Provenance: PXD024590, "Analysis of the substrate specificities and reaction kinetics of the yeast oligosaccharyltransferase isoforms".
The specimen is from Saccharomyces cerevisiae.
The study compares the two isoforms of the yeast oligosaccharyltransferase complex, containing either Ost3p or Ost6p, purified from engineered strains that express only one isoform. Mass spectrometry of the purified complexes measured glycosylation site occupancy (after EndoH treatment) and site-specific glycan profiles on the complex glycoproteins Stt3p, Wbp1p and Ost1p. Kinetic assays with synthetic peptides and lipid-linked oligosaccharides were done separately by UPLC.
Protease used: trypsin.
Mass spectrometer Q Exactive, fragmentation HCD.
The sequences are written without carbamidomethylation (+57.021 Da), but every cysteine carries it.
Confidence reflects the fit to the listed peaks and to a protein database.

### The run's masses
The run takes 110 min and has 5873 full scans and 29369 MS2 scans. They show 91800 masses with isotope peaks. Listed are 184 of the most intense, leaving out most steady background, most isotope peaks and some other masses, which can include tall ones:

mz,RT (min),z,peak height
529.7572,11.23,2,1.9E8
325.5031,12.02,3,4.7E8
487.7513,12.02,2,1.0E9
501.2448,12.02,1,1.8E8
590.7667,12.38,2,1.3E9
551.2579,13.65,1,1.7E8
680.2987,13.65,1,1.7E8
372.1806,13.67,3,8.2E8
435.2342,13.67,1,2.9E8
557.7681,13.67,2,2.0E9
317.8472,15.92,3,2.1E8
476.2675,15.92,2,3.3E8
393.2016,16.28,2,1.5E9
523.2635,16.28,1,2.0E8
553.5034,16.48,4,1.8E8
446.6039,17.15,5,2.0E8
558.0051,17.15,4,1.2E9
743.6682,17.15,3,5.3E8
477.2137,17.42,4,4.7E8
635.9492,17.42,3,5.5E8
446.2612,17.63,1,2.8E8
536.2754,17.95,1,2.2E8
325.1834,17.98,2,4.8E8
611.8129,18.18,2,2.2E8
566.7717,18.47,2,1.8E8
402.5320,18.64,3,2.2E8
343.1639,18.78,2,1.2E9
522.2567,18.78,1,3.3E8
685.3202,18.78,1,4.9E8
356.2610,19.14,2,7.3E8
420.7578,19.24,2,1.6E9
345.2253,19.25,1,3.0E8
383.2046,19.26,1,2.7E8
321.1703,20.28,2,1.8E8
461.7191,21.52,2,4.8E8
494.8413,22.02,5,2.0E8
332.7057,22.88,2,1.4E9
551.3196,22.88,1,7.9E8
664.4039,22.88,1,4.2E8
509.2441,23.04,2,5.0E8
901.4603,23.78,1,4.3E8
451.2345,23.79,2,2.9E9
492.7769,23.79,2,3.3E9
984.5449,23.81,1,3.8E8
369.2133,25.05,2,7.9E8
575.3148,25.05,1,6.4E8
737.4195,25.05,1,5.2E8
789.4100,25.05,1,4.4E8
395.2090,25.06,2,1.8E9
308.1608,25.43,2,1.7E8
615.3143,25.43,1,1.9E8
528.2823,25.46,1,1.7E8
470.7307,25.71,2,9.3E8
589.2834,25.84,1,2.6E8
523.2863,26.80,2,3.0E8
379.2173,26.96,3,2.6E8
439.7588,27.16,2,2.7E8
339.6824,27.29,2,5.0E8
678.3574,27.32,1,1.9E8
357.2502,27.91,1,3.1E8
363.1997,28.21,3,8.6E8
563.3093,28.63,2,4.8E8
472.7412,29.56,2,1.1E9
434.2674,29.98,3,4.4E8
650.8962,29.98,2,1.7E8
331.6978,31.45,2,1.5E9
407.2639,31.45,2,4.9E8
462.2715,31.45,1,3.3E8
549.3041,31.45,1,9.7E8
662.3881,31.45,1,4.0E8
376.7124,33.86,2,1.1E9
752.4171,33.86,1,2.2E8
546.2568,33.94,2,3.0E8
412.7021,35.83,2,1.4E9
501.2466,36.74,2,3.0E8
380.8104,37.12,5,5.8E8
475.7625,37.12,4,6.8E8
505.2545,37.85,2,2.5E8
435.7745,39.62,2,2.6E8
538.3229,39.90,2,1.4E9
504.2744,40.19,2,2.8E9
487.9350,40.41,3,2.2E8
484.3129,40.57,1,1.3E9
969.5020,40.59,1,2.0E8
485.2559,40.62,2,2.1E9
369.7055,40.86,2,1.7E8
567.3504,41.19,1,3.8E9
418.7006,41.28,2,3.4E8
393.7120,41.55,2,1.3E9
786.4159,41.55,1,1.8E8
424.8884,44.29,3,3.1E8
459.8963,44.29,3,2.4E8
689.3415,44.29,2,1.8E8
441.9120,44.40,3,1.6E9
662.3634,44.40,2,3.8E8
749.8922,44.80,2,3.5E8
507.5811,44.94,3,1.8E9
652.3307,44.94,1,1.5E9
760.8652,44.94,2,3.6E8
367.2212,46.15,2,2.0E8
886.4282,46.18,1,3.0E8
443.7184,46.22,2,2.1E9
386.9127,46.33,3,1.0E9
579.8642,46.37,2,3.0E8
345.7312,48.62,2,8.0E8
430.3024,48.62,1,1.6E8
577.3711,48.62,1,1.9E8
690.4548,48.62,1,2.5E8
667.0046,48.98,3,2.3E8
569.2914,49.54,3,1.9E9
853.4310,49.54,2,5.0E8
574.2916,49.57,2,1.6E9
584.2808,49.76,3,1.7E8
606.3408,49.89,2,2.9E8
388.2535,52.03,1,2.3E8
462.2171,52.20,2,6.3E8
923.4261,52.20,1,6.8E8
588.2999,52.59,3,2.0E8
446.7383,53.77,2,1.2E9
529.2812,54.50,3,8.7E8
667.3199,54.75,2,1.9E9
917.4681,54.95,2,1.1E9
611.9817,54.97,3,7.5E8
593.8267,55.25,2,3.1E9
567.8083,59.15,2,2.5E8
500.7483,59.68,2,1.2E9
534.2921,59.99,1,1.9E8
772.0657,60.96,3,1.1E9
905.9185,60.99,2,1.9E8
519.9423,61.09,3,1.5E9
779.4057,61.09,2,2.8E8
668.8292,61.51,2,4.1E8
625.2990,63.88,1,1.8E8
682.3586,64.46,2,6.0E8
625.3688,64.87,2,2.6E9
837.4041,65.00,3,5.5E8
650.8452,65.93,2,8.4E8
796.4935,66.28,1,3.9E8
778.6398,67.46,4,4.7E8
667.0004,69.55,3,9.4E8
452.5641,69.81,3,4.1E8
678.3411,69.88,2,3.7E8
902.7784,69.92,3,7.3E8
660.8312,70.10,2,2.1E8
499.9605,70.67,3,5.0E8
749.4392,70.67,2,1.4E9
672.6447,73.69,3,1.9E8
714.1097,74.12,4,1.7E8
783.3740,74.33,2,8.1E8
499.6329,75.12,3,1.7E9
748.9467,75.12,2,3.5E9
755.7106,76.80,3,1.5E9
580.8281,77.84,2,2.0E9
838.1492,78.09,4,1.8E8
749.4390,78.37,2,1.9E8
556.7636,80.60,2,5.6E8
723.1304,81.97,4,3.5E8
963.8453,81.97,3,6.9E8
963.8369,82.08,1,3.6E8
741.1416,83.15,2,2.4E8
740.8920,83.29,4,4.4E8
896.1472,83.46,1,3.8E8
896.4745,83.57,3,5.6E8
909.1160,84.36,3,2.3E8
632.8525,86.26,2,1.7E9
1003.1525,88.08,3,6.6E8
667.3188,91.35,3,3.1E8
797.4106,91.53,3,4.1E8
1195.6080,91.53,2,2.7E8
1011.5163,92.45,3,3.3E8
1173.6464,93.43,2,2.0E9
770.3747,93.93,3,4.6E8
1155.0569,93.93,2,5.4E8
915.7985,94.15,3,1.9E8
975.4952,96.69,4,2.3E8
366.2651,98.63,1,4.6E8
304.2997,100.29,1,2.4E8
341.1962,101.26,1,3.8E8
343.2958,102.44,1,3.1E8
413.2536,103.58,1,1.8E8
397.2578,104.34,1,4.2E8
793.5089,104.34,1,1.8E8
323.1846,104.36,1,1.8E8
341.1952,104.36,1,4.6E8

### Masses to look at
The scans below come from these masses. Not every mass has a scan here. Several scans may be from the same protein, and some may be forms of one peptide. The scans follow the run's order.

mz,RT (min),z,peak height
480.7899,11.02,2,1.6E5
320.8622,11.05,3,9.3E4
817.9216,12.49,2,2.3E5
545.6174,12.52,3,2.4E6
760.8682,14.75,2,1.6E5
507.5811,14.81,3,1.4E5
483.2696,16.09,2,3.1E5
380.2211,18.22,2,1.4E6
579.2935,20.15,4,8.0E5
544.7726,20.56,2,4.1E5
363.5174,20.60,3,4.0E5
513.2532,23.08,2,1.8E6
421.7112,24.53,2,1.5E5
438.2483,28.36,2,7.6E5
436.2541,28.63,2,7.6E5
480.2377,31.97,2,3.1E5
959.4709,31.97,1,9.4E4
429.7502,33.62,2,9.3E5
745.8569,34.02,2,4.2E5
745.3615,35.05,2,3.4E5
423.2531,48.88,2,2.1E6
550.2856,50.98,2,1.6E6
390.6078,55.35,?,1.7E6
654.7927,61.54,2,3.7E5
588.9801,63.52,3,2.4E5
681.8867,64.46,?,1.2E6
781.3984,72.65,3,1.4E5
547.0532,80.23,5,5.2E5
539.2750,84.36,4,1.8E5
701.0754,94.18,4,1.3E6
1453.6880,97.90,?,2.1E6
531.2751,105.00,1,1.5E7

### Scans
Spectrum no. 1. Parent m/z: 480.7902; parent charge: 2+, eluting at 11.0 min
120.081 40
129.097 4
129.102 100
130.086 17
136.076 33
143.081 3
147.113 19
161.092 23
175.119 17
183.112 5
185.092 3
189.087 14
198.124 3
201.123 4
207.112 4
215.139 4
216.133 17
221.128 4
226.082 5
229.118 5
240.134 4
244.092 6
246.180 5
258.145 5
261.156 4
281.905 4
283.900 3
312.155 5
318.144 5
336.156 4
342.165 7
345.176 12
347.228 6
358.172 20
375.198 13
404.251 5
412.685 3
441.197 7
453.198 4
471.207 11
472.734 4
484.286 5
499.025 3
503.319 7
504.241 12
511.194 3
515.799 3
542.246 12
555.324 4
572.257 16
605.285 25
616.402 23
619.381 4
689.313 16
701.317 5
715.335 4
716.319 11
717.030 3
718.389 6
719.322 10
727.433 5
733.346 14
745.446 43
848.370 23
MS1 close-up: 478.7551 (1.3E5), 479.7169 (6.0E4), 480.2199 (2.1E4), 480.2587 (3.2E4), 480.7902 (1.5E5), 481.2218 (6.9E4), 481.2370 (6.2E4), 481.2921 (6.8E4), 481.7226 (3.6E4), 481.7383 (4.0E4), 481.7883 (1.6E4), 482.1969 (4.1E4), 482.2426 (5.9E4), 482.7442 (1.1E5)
Peak assignments:
129.102 → y1-H2O+
130.086 → y1-NH3+
147.113 → y1+
198.124 → b2-H2O+
216.133 → b2+
240.134 → VGT-H2O internal
246.180 → y2+
258.145 → VGT internal
345.176 → b3+
347.228 → y3+
404.251 → y4+
503.319 → y5+
616.402 → y6+
727.433 → y7-H2O+
745.446 → y7+
What it could be:
- SKEIVGTVK, probability 0.99

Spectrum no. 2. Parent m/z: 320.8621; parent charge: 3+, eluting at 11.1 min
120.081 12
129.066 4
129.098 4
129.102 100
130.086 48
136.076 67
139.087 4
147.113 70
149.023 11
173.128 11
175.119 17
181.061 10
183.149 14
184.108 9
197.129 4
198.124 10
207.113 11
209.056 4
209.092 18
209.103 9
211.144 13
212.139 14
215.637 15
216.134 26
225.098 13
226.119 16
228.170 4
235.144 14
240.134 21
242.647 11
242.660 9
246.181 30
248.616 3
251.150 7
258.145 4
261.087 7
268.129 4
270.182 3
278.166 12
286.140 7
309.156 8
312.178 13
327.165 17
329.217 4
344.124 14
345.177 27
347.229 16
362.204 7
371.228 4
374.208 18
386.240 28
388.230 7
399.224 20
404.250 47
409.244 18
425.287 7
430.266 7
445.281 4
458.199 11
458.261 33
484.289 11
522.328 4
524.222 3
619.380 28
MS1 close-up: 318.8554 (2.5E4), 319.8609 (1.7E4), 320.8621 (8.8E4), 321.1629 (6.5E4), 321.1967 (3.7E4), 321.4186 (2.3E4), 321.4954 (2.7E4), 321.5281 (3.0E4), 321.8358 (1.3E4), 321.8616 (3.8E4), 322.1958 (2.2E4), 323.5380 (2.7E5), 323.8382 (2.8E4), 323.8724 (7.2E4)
The same neutral mass as scan 1, at another charge and at about the same time. Shared peaks include scan 1's b2+, b3+, y1+, y2+, y3+ and y4+.
Peak assignments:
129.102 → y1-H2O+
130.086 → y1-NH3+
147.113 → y1+
198.124 → b2-H2O+
216.134 → b2+
228.170 → y2-H2O+
240.134 → VGT-H2O internal
246.181 → y2+
258.145 → VGT internal
270.182 → IVG internal
327.165 → b3-H2O+
329.217 → y3-H2O+
345.177 → b3+
347.229 → y3+
371.228 → KEI internal
386.240 → y4-H2O+
399.224 → b8-NH3++
404.250 → y4+
430.266 → a4+
458.261 → b4+
What it could be:
- SKEIVGTVK, probability 0.99

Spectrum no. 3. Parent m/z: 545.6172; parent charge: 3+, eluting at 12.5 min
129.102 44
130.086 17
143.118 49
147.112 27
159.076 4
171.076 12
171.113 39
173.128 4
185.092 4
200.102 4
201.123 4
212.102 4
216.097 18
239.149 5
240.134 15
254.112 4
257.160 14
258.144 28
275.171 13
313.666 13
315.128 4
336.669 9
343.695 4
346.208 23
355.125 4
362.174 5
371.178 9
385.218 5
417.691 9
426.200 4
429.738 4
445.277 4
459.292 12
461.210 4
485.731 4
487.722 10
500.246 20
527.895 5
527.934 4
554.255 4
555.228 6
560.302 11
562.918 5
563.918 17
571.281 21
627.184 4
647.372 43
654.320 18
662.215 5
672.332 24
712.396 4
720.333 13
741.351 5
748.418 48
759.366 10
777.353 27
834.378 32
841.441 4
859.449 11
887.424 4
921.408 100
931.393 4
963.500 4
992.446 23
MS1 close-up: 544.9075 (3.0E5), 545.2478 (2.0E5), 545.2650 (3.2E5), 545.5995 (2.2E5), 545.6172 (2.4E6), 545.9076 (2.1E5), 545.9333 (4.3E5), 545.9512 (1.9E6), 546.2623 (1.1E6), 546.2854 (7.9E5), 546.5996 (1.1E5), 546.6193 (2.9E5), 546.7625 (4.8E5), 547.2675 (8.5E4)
Peak assignments:
129.102 → y1-H2O+
130.086 → y1-NH3+
147.112 → y1+
173.128 → SL-CO internal
200.102 → AQ internal
201.123 → SL internal
216.097 → SQ internal
239.149 → b2-H2O+
240.134 → b2-NH3+
257.160 → b2+
258.144 → y2-NH3+
275.171 → y2+
315.128 → QDA internal
336.669 → b6++
346.208 → y3+
371.178 → b7-H2O++
385.218 → b3+
429.738 → y8-H2O++
459.292 → y4+
485.731 → b9-H2O++
500.246 → b4+
554.255 → b5-NH3+
571.281 → b5+
647.372 → y6+
654.320 → b6-H2O+
672.332 → b6+
741.351 → b7-H2O+
748.418 → y7+
759.366 → b7+
859.449 → y8-NH3+
887.424 → b8+
963.500 → y9+
What it could be:
- KQQDATSQTTSLAQK, probability 0.99

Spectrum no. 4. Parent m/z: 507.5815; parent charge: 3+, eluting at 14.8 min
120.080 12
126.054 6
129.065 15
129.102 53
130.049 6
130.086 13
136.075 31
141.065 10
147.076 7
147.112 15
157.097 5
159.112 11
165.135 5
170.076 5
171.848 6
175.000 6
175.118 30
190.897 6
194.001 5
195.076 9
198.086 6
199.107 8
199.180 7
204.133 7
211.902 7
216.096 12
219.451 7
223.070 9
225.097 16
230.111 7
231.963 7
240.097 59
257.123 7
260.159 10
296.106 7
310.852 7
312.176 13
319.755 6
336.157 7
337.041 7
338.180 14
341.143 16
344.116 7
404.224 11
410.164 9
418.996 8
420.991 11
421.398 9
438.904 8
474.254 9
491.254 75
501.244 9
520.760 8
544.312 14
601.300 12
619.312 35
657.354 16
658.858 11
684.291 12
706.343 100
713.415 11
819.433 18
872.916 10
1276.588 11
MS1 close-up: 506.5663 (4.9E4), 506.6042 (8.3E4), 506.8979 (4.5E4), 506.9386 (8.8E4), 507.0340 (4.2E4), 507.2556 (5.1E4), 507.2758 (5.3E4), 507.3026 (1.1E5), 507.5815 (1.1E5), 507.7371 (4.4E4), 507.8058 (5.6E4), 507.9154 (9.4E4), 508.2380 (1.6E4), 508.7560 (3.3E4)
Peak assignments:
175.118 → y1+
198.086 → SQ-H2O internal
216.096 → SQ internal
230.111 → a2+
240.097 → b2-H2O+
257.123 → QQ internal
341.143 → b3-H2O+
404.224 → y3+
491.254 → y4+
601.300 → y5-H2O+
619.312 → y5+
684.291 → b6-H2O+
706.343 → y6+
819.433 → y7+
What it could be:
- EQTSQQLSQSTQR, probability 0.99

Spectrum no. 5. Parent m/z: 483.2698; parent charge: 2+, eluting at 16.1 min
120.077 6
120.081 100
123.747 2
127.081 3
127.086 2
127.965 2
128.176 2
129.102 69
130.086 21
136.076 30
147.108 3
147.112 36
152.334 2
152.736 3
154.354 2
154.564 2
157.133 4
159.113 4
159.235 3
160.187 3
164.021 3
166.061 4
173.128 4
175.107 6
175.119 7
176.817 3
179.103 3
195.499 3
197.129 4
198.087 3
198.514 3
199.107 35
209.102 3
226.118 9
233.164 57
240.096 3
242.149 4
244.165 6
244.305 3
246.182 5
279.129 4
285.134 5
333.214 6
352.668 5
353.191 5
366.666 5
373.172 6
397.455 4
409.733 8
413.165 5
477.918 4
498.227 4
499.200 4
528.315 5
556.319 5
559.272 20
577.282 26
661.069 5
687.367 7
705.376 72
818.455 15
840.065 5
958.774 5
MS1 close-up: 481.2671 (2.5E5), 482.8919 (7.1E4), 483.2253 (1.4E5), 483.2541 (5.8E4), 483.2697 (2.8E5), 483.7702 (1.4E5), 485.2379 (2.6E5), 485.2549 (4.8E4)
Peak assignments:
120.081 → immonium F
129.102 → y1-H2O+
130.086 → y1-NH3+
147.112 → y1+
233.164 → a2+
246.182 → y2+
333.214 → y3+
353.191 → y6++
373.172 → KED internal
409.733 → y7++
559.272 → y5-H2O+
577.282 → y5+
687.367 → y6-H2O+
705.376 → y6+
818.455 → y7+
What it could be:
- FLKEDSVK, probability 0.99

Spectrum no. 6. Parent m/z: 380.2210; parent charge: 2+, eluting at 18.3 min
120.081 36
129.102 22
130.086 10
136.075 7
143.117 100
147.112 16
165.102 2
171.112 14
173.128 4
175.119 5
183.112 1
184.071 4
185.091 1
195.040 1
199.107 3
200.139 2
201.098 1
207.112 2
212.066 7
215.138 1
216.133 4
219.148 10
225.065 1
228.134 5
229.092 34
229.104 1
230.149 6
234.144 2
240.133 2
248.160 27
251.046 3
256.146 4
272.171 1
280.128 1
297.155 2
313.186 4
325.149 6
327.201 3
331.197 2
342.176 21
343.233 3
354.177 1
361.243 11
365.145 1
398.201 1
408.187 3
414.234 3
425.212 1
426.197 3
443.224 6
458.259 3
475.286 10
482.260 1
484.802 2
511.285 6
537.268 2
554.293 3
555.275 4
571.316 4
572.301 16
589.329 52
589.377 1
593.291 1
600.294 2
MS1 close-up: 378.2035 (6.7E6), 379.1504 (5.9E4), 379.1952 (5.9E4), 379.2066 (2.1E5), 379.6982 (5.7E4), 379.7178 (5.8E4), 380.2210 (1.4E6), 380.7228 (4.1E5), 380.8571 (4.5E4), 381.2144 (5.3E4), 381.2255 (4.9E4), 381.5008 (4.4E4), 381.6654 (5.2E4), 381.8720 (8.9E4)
Peak assignments:
129.102 → y1-H2O+
130.086 → y1-NH3+
143.117 → a2+
147.112 → y1+
171.112 → b2+
200.139 → LN-CO internal
201.098 → NN-CO internal
215.138 → LT internal
228.134 → LN internal
229.092 → NN internal
230.149 → y2-H2O+
248.160 → y2+
342.176 → LNN internal
343.233 → y3-H2O+
361.243 → y3+
443.224 → NNLT internal
458.259 → y4-NH3+
475.286 → y4+
571.316 → y5-H2O+
572.301 → y5-NH3+
589.329 → y5+
What it could be:
- GLNNLTK, probability 0.99

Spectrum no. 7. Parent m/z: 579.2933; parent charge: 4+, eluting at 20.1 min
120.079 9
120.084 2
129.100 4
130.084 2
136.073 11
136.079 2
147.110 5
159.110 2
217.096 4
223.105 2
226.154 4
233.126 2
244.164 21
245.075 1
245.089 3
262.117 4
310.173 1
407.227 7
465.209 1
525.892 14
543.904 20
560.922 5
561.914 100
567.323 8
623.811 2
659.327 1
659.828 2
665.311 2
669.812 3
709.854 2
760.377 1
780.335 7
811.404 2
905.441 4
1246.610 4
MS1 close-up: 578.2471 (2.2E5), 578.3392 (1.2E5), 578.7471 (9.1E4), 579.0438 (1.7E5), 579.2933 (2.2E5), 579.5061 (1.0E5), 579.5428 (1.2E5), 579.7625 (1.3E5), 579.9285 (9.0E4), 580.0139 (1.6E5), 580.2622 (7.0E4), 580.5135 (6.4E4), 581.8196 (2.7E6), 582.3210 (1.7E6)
Peak assignments: -
What it could be: no confident match

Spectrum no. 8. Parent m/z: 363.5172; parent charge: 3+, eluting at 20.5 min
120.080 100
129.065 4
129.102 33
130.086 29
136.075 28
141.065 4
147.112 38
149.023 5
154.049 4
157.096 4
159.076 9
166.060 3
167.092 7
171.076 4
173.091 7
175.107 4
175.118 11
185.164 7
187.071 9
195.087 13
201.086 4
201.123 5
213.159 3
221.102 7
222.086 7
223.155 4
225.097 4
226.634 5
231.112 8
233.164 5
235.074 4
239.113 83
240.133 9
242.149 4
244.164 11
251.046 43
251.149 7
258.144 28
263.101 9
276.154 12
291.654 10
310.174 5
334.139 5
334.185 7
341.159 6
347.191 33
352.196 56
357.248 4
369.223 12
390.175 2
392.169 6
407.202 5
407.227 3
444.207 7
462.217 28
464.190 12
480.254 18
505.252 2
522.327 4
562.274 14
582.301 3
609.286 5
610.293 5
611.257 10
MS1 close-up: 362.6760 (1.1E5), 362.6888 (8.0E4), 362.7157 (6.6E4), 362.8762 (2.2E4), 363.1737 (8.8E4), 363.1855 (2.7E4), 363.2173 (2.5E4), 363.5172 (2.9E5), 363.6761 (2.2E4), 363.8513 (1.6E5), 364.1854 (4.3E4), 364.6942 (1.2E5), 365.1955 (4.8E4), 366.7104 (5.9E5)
Peak assignments:
120.080 → immonium F
129.102 → y1-H2O+
130.086 → y1-NH3+
147.112 → y1+
159.076 → DA-CO internal
173.091 → AE-CO internal
187.071 → DA internal
201.086 → AE internal
221.102 → b2-H2O+
223.155 → HI-CO internal
239.113 → b2+
242.149 → IQ internal
251.149 → HI internal
258.144 → y2-H2O+
263.101 → FD internal
276.154 → y2+
334.139 → FDA internal
334.185 → b3-H2O+
347.191 → y3+
352.196 → b3+
444.207 → y4-H2O+
462.217 → y4+
480.254 → b4+
609.286 → y5+
610.293 → b5-NH3+
What it could be:
- THIQFDAEK, probability 0.99

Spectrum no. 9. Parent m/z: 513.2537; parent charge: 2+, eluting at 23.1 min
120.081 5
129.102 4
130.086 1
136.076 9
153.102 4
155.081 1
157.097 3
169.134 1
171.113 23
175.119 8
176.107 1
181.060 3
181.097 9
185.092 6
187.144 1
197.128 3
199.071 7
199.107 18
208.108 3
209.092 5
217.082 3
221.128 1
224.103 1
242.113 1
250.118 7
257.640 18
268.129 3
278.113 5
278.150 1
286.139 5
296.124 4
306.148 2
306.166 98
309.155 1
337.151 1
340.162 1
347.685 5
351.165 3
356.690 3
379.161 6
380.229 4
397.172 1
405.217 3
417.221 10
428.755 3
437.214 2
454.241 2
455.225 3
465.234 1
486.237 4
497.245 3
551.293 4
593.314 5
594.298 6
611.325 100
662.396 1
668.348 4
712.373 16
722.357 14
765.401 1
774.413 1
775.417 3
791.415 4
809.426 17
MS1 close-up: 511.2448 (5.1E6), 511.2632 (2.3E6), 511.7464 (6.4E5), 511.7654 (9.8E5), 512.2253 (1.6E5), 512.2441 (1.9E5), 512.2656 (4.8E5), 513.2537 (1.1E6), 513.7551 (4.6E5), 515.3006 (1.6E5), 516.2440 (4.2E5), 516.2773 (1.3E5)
Peak assignments:
155.081 → PG internal
157.097 → SP-CO internal
171.113 → PT-CO internal
175.119 → y1+
181.097 → PT-H2O internal
185.092 → SP internal
199.071 → b2-H2O+
199.107 → PT internal
217.082 → b2+
257.640 → y5++
286.139 → a3+
296.124 → b3-H2O+
306.166 → y6++
309.155 → PPGG internal
340.162 → PGGQ internal
347.685 → y7-H2O++
356.690 → y7++
397.172 → b4-H2O+
405.217 → y8++
417.221 → y4+
437.214 → PPGGQ internal
497.245 → y5-NH3+
594.298 → y6-NH3+
611.325 → y6+
712.373 → y7+
791.415 → y8-H2O+
809.426 → y8+
What it could be:
- [Acetyl]-SSPTPPGGQR, probability 0.99

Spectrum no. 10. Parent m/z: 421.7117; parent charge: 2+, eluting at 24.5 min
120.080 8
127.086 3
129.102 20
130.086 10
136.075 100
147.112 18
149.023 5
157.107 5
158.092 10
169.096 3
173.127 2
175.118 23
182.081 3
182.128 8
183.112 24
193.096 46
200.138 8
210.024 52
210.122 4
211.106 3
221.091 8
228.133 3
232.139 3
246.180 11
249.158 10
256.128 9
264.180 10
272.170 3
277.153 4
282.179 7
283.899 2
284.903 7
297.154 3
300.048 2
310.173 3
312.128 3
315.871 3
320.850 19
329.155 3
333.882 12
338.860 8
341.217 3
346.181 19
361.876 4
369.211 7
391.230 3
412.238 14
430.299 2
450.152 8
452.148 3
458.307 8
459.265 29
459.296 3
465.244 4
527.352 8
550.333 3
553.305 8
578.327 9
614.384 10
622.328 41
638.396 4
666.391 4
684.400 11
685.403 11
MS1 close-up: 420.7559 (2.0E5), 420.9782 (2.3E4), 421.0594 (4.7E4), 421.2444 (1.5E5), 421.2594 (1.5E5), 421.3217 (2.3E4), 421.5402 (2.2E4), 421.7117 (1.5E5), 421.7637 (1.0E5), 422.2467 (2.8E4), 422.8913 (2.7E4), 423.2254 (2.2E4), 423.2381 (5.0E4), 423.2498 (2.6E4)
Peak assignments:
136.075 → immonium Y
157.107 → y1-H2O+
158.092 → y1-NH3+
175.118 → y1+
193.096 → a2+
200.138 → IN-CO internal
221.091 → b2+
228.133 → IN internal
232.139 → y2+
249.158 → YI-CO internal
277.153 → YI internal
329.155 → y3-NH3+
346.181 → y3+
459.265 → y4+
622.328 → y5+
What it could be:
- GYYINGR, probability 0.98
Likely interfering peptide: RPELGLR (2+, m/z 420.76): y4+ 458.307, b5+ 553.305, b6+ 666.391, y6+ 684.400

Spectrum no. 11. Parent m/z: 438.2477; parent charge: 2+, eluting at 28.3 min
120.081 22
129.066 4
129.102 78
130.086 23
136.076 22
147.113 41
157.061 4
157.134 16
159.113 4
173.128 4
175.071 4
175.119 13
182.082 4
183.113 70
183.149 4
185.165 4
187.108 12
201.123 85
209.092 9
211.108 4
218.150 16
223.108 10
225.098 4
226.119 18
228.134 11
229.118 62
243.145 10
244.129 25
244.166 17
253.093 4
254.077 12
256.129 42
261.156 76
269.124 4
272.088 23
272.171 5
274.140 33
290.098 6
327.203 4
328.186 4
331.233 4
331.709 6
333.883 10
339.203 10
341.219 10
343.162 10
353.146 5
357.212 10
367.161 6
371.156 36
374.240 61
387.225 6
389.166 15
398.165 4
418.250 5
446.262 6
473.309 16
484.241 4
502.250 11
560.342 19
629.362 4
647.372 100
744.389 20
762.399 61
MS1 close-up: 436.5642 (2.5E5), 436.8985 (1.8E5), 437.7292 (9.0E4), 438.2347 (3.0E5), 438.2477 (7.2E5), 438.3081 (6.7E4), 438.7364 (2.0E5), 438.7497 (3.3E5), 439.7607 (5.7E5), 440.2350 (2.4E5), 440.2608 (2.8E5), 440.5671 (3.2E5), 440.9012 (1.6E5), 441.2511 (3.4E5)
Peak assignments:
129.102 → y1-H2O+
130.086 → y1-NH3+
147.113 → y1+
157.061 → SS-H2O internal
159.113 → SV-CO internal
175.071 → SS internal
187.108 → SV internal
201.123 → a2+
211.108 → b2-H2O+
228.134 → LN internal
229.118 → b2+
243.145 → y2-H2O+
244.129 → y2-NH3+
256.129 → SSV-H2O internal
261.156 → y2+
272.088 → DSS-H2O internal
274.140 → SSV internal
290.098 → DSS internal
327.203 → VLN internal
357.212 → y3-NH3+
374.240 → y3+
387.225 → SSVL internal
389.166 → DSSV internal
473.309 → y4+
484.241 → b5-H2O+
502.250 → b5+
560.342 → y5+
629.362 → y6-H2O+
647.372 → y6+
744.389 → y7-H2O+
762.399 → y7+
What it could be:
- LDSSVLNK, probability 0.99

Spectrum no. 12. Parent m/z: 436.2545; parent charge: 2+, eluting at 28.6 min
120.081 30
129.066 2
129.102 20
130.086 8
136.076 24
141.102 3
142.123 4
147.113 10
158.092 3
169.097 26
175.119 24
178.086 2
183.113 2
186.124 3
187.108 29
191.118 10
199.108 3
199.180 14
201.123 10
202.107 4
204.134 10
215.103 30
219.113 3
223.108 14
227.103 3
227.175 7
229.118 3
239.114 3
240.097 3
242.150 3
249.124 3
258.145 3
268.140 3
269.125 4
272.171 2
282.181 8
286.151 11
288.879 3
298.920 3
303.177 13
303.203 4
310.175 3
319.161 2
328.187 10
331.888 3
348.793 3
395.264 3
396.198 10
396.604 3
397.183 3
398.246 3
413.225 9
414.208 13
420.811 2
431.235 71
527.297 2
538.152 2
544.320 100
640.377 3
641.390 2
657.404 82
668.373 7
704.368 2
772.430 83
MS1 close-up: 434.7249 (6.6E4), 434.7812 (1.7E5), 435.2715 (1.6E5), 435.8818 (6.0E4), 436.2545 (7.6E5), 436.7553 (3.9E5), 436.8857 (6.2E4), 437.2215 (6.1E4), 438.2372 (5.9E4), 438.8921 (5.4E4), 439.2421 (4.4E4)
Peak assignments:
158.092 → y1-NH3+
175.119 → y1+
187.108 → a2+
199.180 → II-CO internal
201.123 → DI-CO internal
215.103 → b2+
227.175 → II internal
229.118 → DI internal
242.150 → IQ internal
286.151 → y2-NH3+
303.177 → y2+
310.175 → b3-H2O+
328.187 → b3+
413.225 → y3-H2O+
414.208 → y3-NH3+
431.235 → y3+
527.297 → y4-NH3+
544.320 → y4+
640.377 → y5-NH3+
657.404 → y5+
772.430 → y6+
What it could be:
- VDIIQQR, probability 0.99

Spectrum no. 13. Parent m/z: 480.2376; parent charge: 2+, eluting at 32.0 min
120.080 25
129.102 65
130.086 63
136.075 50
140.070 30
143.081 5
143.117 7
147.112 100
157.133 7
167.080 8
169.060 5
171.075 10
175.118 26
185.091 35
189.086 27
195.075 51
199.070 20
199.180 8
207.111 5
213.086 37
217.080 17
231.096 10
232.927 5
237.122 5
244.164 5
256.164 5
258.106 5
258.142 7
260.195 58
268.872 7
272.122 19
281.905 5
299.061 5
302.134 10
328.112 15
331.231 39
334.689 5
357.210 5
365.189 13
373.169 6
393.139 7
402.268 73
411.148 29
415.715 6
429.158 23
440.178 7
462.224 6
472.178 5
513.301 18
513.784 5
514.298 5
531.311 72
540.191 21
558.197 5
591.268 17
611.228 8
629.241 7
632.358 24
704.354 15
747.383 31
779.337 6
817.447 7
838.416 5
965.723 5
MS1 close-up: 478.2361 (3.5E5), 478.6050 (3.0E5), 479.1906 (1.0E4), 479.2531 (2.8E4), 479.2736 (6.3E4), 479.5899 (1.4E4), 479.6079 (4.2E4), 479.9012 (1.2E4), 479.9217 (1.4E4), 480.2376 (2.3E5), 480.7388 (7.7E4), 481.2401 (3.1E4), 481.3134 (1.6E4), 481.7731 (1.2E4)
Peak assignments:
129.102 → y1-H2O+
130.086 → y1-NH3+
143.081 → AA internal
147.112 → y1+
185.091 → a2+
189.086 → TD-CO internal
195.075 → b2-H2O+
199.070 → TD-H2O internal
213.086 → b2+
217.080 → TD internal
231.096 → TE internal
256.164 → AAI internal
260.195 → y2+
272.122 → EAA internal
302.134 → TEA internal
328.112 → b3+
331.231 → y3+
365.189 → y7-H2O++
373.169 → TEAA internal
402.268 → y4+
411.148 → b4-H2O+
415.715 → y8-H2O++
429.158 → b4+
513.301 → y5-H2O+
531.311 → y5+
540.191 → b5-H2O+
558.197 → b5+
611.228 → b6-H2O+
629.241 → b6+
632.358 → y6+
747.383 → y7+
What it could be:
- [Gln->pyro-Glu]-QTDTEAAIK, probability 0.99

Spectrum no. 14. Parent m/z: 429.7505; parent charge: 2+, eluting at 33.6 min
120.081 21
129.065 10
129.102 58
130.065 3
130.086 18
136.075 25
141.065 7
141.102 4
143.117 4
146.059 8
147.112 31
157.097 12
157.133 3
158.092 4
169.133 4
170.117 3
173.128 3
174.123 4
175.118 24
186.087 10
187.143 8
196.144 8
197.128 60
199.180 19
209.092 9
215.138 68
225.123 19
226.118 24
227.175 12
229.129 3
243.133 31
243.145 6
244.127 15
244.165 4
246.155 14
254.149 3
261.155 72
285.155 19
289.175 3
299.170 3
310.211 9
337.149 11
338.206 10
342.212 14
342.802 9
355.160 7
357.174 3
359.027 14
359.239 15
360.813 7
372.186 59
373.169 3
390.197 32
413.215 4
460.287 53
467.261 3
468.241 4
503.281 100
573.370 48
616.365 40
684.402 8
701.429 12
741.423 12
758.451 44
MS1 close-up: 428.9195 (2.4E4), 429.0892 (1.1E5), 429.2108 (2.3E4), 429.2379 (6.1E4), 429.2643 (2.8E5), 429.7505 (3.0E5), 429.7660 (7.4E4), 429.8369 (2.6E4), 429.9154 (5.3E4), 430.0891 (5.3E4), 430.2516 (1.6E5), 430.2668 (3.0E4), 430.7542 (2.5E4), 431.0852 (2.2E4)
Peak assignments:
129.102 → y1-H2O+
130.086 → y1-NH3+
147.112 → y1+
199.180 → LI-CO internal
215.138 → a2+
225.123 → b2-H2O+
227.175 → LI internal
243.133 → b2+
243.145 → y2-H2O+
244.127 → y2-NH3+
261.155 → y2+
338.206 → b3-H2O+
357.174 → LEN internal
372.186 → y3-H2O+
373.169 → y3-NH3+
390.197 → y3+
503.281 → y4+
616.365 → y5+
What it could be:
- ELILENK, probability 0.99
Likely interfering peptide: VGQLTLAR (2+, m/z 429.26): b2+ 157.097, y1+ 175.118, y2+ 246.155, b3+ 285.155, y3+ 359.239, y4+ 460.287, y5+ 573.370, y6+ 701.429, y7+ 758.451

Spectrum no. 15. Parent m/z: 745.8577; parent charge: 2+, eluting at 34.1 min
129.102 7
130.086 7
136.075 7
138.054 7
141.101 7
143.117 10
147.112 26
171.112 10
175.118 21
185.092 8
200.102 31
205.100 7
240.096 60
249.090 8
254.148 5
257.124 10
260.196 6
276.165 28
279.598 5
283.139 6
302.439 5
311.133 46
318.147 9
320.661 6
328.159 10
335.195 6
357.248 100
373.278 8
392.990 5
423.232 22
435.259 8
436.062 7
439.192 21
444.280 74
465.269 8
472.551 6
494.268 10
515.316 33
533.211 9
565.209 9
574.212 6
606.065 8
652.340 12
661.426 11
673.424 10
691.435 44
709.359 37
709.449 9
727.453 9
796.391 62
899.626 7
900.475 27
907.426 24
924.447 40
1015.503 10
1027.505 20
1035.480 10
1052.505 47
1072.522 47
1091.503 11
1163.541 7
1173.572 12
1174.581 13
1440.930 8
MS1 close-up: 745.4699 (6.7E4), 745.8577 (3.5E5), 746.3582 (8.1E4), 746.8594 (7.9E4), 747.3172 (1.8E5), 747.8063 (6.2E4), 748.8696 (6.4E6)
Peak assignments:
175.118 → y1+
240.096 → b2+
276.165 → y2+
283.139 → a3+
311.133 → b3+
328.159 → QAQ internal
423.232 → y3+
439.192 → b4+
494.268 → y4+
652.340 → y6+
709.359 → y7+
796.391 → y8+
907.426 → y9-NH3+
924.447 → y9+
1035.480 → y10-NH3+
1052.505 → y10+
1163.541 → y11-NH3+
What it could be:
- [Gln->pyro-Glu]-QQAQQQSGGTAFTR, probability 0.90

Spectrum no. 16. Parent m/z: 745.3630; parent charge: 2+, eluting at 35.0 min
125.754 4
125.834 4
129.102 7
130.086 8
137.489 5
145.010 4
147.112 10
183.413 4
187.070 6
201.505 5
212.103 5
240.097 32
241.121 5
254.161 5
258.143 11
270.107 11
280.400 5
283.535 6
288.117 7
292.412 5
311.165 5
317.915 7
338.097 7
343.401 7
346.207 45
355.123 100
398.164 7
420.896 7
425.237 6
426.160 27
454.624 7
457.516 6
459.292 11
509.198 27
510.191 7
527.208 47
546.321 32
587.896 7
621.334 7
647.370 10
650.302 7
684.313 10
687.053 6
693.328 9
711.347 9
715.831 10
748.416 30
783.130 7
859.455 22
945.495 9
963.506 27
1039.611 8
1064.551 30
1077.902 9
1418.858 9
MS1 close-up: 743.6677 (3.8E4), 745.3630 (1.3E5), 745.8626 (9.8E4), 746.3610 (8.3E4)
Relative to scan 3, the neutral mass is about 145.12 Da lighter. Shared peaks include scan 3's y1+, y3+, y4+, y6+, y7+ and y9+. Moved by the same mass: that scan's b3+ to 240.097 (b2+ here), b4+ to 355.123 (b3+ here), b5+ to 426.160 (b4+ here), b6+ to 527.208 (b5+ here).
Peak assignments:
129.102 → y1-H2O+
130.086 → y1-NH3+
147.112 → y1+
187.070 → DA internal
212.103 → a2+
240.097 → b2+
258.143 → y2-NH3+
270.107 → DAT-H2O internal
288.117 → DAT internal
338.097 → b3-NH3+
346.207 → y3+
355.123 → b3+
398.164 → a4+
426.160 → b4+
459.292 → y4+
509.198 → b5-H2O+
527.208 → b5+
546.321 → y5+
647.370 → y6+
748.416 → y7+
859.455 → y8-NH3+
945.495 → y9-H2O+
963.506 → y9+
1064.551 → y10+
What it could be:
- [Gln->pyro-Glu]-QQDATSQTTSLAQK, probability 0.99

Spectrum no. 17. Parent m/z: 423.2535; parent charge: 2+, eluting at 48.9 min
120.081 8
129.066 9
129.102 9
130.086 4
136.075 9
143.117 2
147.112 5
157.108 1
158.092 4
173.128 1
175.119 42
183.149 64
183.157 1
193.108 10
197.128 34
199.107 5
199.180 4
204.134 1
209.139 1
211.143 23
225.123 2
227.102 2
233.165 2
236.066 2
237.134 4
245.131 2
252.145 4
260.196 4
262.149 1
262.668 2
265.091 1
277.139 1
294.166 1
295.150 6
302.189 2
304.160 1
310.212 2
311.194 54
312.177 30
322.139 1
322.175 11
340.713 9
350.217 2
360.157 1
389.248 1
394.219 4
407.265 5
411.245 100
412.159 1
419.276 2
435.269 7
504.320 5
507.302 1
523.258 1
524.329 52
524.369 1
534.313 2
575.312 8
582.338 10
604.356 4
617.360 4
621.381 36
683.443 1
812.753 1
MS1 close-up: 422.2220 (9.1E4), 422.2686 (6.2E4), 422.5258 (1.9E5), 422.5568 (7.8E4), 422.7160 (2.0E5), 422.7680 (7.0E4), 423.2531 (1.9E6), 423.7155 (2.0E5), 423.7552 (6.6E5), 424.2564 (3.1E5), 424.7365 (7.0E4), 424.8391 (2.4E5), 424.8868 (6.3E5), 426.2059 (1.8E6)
Peak assignments:
157.108 → y1-H2O+
158.092 → y1-NH3+
175.119 → y1+
183.149 → IP-CO internal
197.128 → a2+
209.139 → VH-CO internal
211.143 → IP internal
225.123 → b2+
237.134 → VH internal
262.668 → y4++
294.166 → y2-H2O+
295.150 → y2-NH3+
310.212 → PIV internal
311.194 → y5++
312.177 → y2+
322.175 → b3+
350.217 → IVH internal
394.219 → y3-NH3+
411.245 → y3+
507.302 → y4-NH3+
524.329 → y4+
604.356 → y5-NH3+
621.381 → y5+
What it could be:
- [Gln->pyro-Glu]-QIPIVHR, probability 0.99

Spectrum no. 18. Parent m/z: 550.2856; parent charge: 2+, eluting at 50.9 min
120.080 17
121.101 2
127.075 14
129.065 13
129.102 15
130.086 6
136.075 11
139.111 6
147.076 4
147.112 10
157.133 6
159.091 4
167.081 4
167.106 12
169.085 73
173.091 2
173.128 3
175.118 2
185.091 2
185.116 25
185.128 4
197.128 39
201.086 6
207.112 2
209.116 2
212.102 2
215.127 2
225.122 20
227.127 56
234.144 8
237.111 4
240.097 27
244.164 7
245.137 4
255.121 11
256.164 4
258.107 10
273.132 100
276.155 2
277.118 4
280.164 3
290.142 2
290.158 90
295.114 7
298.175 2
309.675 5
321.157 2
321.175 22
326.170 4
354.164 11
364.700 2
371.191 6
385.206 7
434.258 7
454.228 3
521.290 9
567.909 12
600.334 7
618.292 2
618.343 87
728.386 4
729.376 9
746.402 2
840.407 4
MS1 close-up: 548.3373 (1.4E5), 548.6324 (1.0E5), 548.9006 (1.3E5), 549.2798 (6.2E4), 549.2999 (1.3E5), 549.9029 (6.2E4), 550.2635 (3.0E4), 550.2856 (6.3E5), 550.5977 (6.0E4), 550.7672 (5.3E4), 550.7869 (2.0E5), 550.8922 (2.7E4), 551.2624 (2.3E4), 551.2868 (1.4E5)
Peak assignments:
129.102 → y1-H2O+
130.086 → y1-NH3+
147.112 → y1+
197.128 → a2+
207.112 → b2-H2O+
225.122 → b2+
234.144 → y2+
280.164 → PSL-H2O internal
298.175 → PSL internal
309.675 → y6++
321.175 → y3+
326.170 → a3+
354.164 → b3+
364.700 → y7-H2O++
371.191 → IEQ internal
385.206 → PSLS internal
434.258 → y4+
521.290 → y5+
600.334 → y6-H2O+
618.343 → y6+
728.386 → y7-H2O+
729.376 → y7-NH3+
746.402 → y7+
What it could be:
- [Gln->pyro-Glu]-QIEQPSLSSK, probability 0.99

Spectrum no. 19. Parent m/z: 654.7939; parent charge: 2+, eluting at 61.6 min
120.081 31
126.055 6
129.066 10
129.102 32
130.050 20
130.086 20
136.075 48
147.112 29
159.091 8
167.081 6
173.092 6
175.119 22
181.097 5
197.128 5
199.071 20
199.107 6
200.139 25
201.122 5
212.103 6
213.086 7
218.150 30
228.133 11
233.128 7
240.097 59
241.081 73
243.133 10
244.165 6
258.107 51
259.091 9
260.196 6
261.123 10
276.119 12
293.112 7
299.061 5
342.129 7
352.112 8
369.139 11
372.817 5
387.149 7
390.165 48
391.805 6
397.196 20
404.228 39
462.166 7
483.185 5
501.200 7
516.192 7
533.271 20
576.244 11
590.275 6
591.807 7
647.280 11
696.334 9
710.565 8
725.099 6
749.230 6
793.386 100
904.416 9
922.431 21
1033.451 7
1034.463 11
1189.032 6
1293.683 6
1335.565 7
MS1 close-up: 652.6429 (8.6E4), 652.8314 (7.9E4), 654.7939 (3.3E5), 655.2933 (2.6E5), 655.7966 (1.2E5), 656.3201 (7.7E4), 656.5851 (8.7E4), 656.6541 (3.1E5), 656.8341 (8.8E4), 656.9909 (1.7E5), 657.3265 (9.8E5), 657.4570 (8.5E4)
Peak assignments:
129.102 → y1-H2O+
130.050 → b1+
130.086 → y1-NH3+
136.075 → immonium Y
147.112 → y1+
159.091 → immonium W
200.139 → y2-H2O+
201.122 → y2-NH3+
218.150 → y2+
233.128 → PY-CO internal
240.097 → EQ-H2O internal
241.081 → b2-H2O+
258.107 → EQ internal
259.091 → b2+
261.123 → PY internal
293.112 → YE internal
369.139 → b3-H2O+
387.149 → b3+
390.165 → EPY internal
397.196 → y6++
404.228 → y3+
516.192 → b4+
533.271 → y4+
576.244 → PYEW internal
647.280 → PYEWA internal
696.334 → y5+
793.386 → y6+
904.416 → y7-H2O+
922.431 → y7+
1033.451 → y8-NH3+
What it could be:
- [Acetyl]-SEQEPYEWAK, probability 0.99

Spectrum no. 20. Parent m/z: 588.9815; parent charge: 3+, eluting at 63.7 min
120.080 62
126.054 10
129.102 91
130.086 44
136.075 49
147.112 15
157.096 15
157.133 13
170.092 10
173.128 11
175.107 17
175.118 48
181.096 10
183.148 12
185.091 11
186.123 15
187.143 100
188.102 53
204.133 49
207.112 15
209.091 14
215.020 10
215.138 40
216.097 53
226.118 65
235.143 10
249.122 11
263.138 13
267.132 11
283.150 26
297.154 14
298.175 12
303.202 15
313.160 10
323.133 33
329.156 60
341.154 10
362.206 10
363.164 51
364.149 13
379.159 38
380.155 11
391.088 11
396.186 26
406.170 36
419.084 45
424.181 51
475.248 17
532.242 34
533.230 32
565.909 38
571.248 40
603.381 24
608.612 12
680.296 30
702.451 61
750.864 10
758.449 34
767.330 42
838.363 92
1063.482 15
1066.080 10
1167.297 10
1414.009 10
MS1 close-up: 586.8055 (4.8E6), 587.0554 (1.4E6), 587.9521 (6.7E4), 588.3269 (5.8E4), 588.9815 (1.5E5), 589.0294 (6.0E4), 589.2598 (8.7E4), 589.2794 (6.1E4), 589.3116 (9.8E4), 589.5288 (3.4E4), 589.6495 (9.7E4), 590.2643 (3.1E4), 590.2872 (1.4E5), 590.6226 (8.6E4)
Peak assignments:
120.080 → immonium F
175.118 → y1+
297.154 → PQA internal
362.206 → TIF internal
532.242 → y9++
533.230 → y4+
603.381 → b5+
680.296 → y5+
702.451 → b6+
767.330 → y6+
838.363 → y7+
1063.482 → y9+
What it could be:
- KITIFVPQASFNEDR, probability 0.99

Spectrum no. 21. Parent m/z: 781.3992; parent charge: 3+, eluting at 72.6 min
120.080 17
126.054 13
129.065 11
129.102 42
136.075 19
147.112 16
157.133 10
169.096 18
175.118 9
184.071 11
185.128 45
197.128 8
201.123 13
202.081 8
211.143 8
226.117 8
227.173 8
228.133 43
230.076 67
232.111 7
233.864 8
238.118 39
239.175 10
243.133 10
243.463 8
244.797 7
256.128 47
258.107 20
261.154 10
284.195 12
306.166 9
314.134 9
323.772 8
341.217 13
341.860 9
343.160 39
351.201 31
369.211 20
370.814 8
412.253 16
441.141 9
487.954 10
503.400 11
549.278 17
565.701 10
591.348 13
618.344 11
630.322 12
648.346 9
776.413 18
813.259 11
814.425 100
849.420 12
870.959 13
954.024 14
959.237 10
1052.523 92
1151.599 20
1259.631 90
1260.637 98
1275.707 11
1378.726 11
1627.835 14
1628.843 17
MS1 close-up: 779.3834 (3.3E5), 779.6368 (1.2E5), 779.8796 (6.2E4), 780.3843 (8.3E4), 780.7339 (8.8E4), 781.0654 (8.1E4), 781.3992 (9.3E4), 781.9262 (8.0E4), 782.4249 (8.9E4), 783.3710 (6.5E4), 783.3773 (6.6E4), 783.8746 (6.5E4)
Peak assignments:
129.102 → y1-H2O+
147.112 → y1+
202.081 → a2+
230.076 → b2+
238.118 → PAS-H2O internal
256.128 → PAS internal
258.107 → GAE internal
343.160 → b3+
369.211 → IPAS internal
549.278 → y4+
630.322 → y11++
648.346 → y5+
814.425 → y15++
870.959 → y16++
1259.631 → y11+
1260.637 → y11+ iso1
1627.835 → y15+
1628.843 → y15+ iso1
What it could be:
- NDLGAEIPASLPNSLAEVCNKK as its M+2 isotope, probability 0.90

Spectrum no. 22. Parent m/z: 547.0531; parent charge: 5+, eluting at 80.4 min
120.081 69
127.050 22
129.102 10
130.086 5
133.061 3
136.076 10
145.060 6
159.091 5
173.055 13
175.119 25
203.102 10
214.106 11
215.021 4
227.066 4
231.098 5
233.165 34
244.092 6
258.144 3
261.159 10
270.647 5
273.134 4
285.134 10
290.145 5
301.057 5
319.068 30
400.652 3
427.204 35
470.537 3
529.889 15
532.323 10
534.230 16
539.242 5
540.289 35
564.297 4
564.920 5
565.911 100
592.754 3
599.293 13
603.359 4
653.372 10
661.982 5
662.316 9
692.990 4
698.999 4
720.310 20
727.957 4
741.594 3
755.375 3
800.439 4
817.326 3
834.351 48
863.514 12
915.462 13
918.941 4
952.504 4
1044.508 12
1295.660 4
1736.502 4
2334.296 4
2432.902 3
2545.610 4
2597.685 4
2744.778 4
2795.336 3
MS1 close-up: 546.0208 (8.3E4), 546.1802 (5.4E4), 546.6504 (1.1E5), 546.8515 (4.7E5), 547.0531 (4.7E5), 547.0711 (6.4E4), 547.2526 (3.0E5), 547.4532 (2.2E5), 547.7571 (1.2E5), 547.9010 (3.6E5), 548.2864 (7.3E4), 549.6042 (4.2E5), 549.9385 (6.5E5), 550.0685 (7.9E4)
Peak assignments:
120.081 → immonium F
145.060 → a2+
173.055 → b2+
175.119 → y1+
214.106 → y3++
270.647 → y4++
290.145 → y2+
427.204 → y3+
540.289 → y4+
653.372 → y5+
661.982 → y15+++
662.316 → y15+++ iso1
800.439 → y6+
834.351 → b14-H2O++
915.462 → y7+
918.941 → y14++
1044.508 → y8+
What it could be:
- GDQTTDQFEEHFHIEDFLIHDR as its M+2 isotope, probability 0.98

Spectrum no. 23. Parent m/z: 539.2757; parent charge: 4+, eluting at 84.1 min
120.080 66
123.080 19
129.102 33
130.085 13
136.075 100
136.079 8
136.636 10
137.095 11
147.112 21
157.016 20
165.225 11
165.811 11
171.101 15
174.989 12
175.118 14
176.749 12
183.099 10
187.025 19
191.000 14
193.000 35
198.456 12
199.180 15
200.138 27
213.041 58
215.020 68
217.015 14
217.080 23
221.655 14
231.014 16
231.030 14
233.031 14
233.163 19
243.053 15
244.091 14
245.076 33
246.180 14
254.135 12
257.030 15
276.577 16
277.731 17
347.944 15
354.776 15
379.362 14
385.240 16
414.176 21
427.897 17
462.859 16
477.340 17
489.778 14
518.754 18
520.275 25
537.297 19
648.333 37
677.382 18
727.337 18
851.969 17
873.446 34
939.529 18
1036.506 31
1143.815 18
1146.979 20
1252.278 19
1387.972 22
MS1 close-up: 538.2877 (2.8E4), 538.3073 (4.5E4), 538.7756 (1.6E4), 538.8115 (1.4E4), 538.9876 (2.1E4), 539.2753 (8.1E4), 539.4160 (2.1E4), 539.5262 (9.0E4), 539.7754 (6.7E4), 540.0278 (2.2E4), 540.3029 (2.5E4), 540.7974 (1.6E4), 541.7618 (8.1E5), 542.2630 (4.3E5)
Peak assignments:
120.080 → immonium F
129.102 → y1-H2O+
130.085 → y1-NH3+
136.075 → immonium Y
147.112 → y1+
246.180 → y2+
518.754 → y8++
520.275 → b4+
648.333 → b5+
873.446 → y7+
1036.506 → y8+
What it could be:
- KYLDQIDELYEDFHVVK, probability 0.90

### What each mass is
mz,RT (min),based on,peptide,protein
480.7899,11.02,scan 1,SKEIVGTVK,SEC11
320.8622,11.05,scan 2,SKEIVGTVK,SEC11
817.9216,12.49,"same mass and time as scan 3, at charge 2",KQQDATSQTTSLAQK,EMC4
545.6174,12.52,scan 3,KQQDATSQTTSLAQK,EMC4
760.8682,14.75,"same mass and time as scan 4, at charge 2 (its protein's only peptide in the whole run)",EQTSQQLSQSTQR,SEC9 (rests on one peptide)
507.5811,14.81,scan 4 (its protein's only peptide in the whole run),EQTSQQLSQSTQR,SEC9 (rests on one peptide)
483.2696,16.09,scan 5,FLKEDSVK,VTC2
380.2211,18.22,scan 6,GLNNLTK,GET3
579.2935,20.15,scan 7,no label,-
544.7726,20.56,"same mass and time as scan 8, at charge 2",THIQFDAEK,YLR001C
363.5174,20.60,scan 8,THIQFDAEK,YLR001C
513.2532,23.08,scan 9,[Acetyl]-SSPTPPGGQR,SBH1
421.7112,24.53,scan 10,GYYINGR,YLR001C
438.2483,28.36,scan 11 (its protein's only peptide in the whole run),LDSSVLNK,END3 (rests on one peptide)
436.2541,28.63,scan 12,VDIIQQR,VTC2
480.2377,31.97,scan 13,[Gln->pyro-Glu]-QTDTEAAIK,VTC2
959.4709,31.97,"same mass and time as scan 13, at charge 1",[Gln->pyro-Glu]-QTDTEAAIK,VTC2
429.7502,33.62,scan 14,ELILENK,YLR001C
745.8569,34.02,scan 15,[Gln->pyro-Glu]-QQAQQQSGGTAFTR,MOT2
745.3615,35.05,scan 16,[Gln->pyro-Glu]-QQDATSQTTSLAQK,EMC4
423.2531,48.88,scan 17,[Gln->pyro-Glu]-QIPIVHR,SEC11
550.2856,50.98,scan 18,[Gln->pyro-Glu]-QIEQPSLSSK,DEF1
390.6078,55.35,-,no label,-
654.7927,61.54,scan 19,[Acetyl]-SEQEPYEWAK,EMC4
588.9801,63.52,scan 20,KITIFVPQASFNEDR,YLR001C
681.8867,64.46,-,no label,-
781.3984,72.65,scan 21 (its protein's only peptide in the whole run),NDLGAEIPASLPNSLAEVCNKK as its M+2 isotope,END3 (rests on one peptide)
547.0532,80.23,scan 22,GDQTTDQFEEHFHIEDFLIHDR as its M+2 isotope,YLR001C
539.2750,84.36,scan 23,KYLDQIDELYEDFHVVK,GET3
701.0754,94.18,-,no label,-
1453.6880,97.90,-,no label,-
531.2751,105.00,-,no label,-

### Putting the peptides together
- Scans 1, 2 and 17: 2 peptides of Signal peptidase complex catalytic subunit SEC11 (SEC11, P15367). These scans cover residues 78-84 and 123-131 of its 167 residues.
- Scans 3, 16 and 19: 3 peptides of ER membrane protein complex subunit 4 (EMC4, P53073). These scans cover residues 2-11 and 48-62 of its 190 residues.
- Scans 5, 12 and 13: 3 peptides of Vacuolar transporter chaperone complex subunit 2 (VTC2, P43585). These scans cover residues 28-35, 85-93 and 751-757 of its 828 residues.
- Scans 6 and 23: 2 peptides of ATPase GET3 (GET3, Q12154). These scans cover residues 297-313 and 323-329 of its 354 residues.
- Scans 8, 10, 14, 20 and 22: 5 peptides of FAS1 domain-containing protein YLR001C (YLR001C, Q07895). These scans cover residues 82-103, 266-272, 319-327, 355-369 and 431-437 of its 862 residues.
- Scans 11 and 21: 2 peptides of Actin cytoskeleton-regulatory complex protein END3 (END3, P39013). These scans cover residues 40-47 and 201-222 of its 349 residues.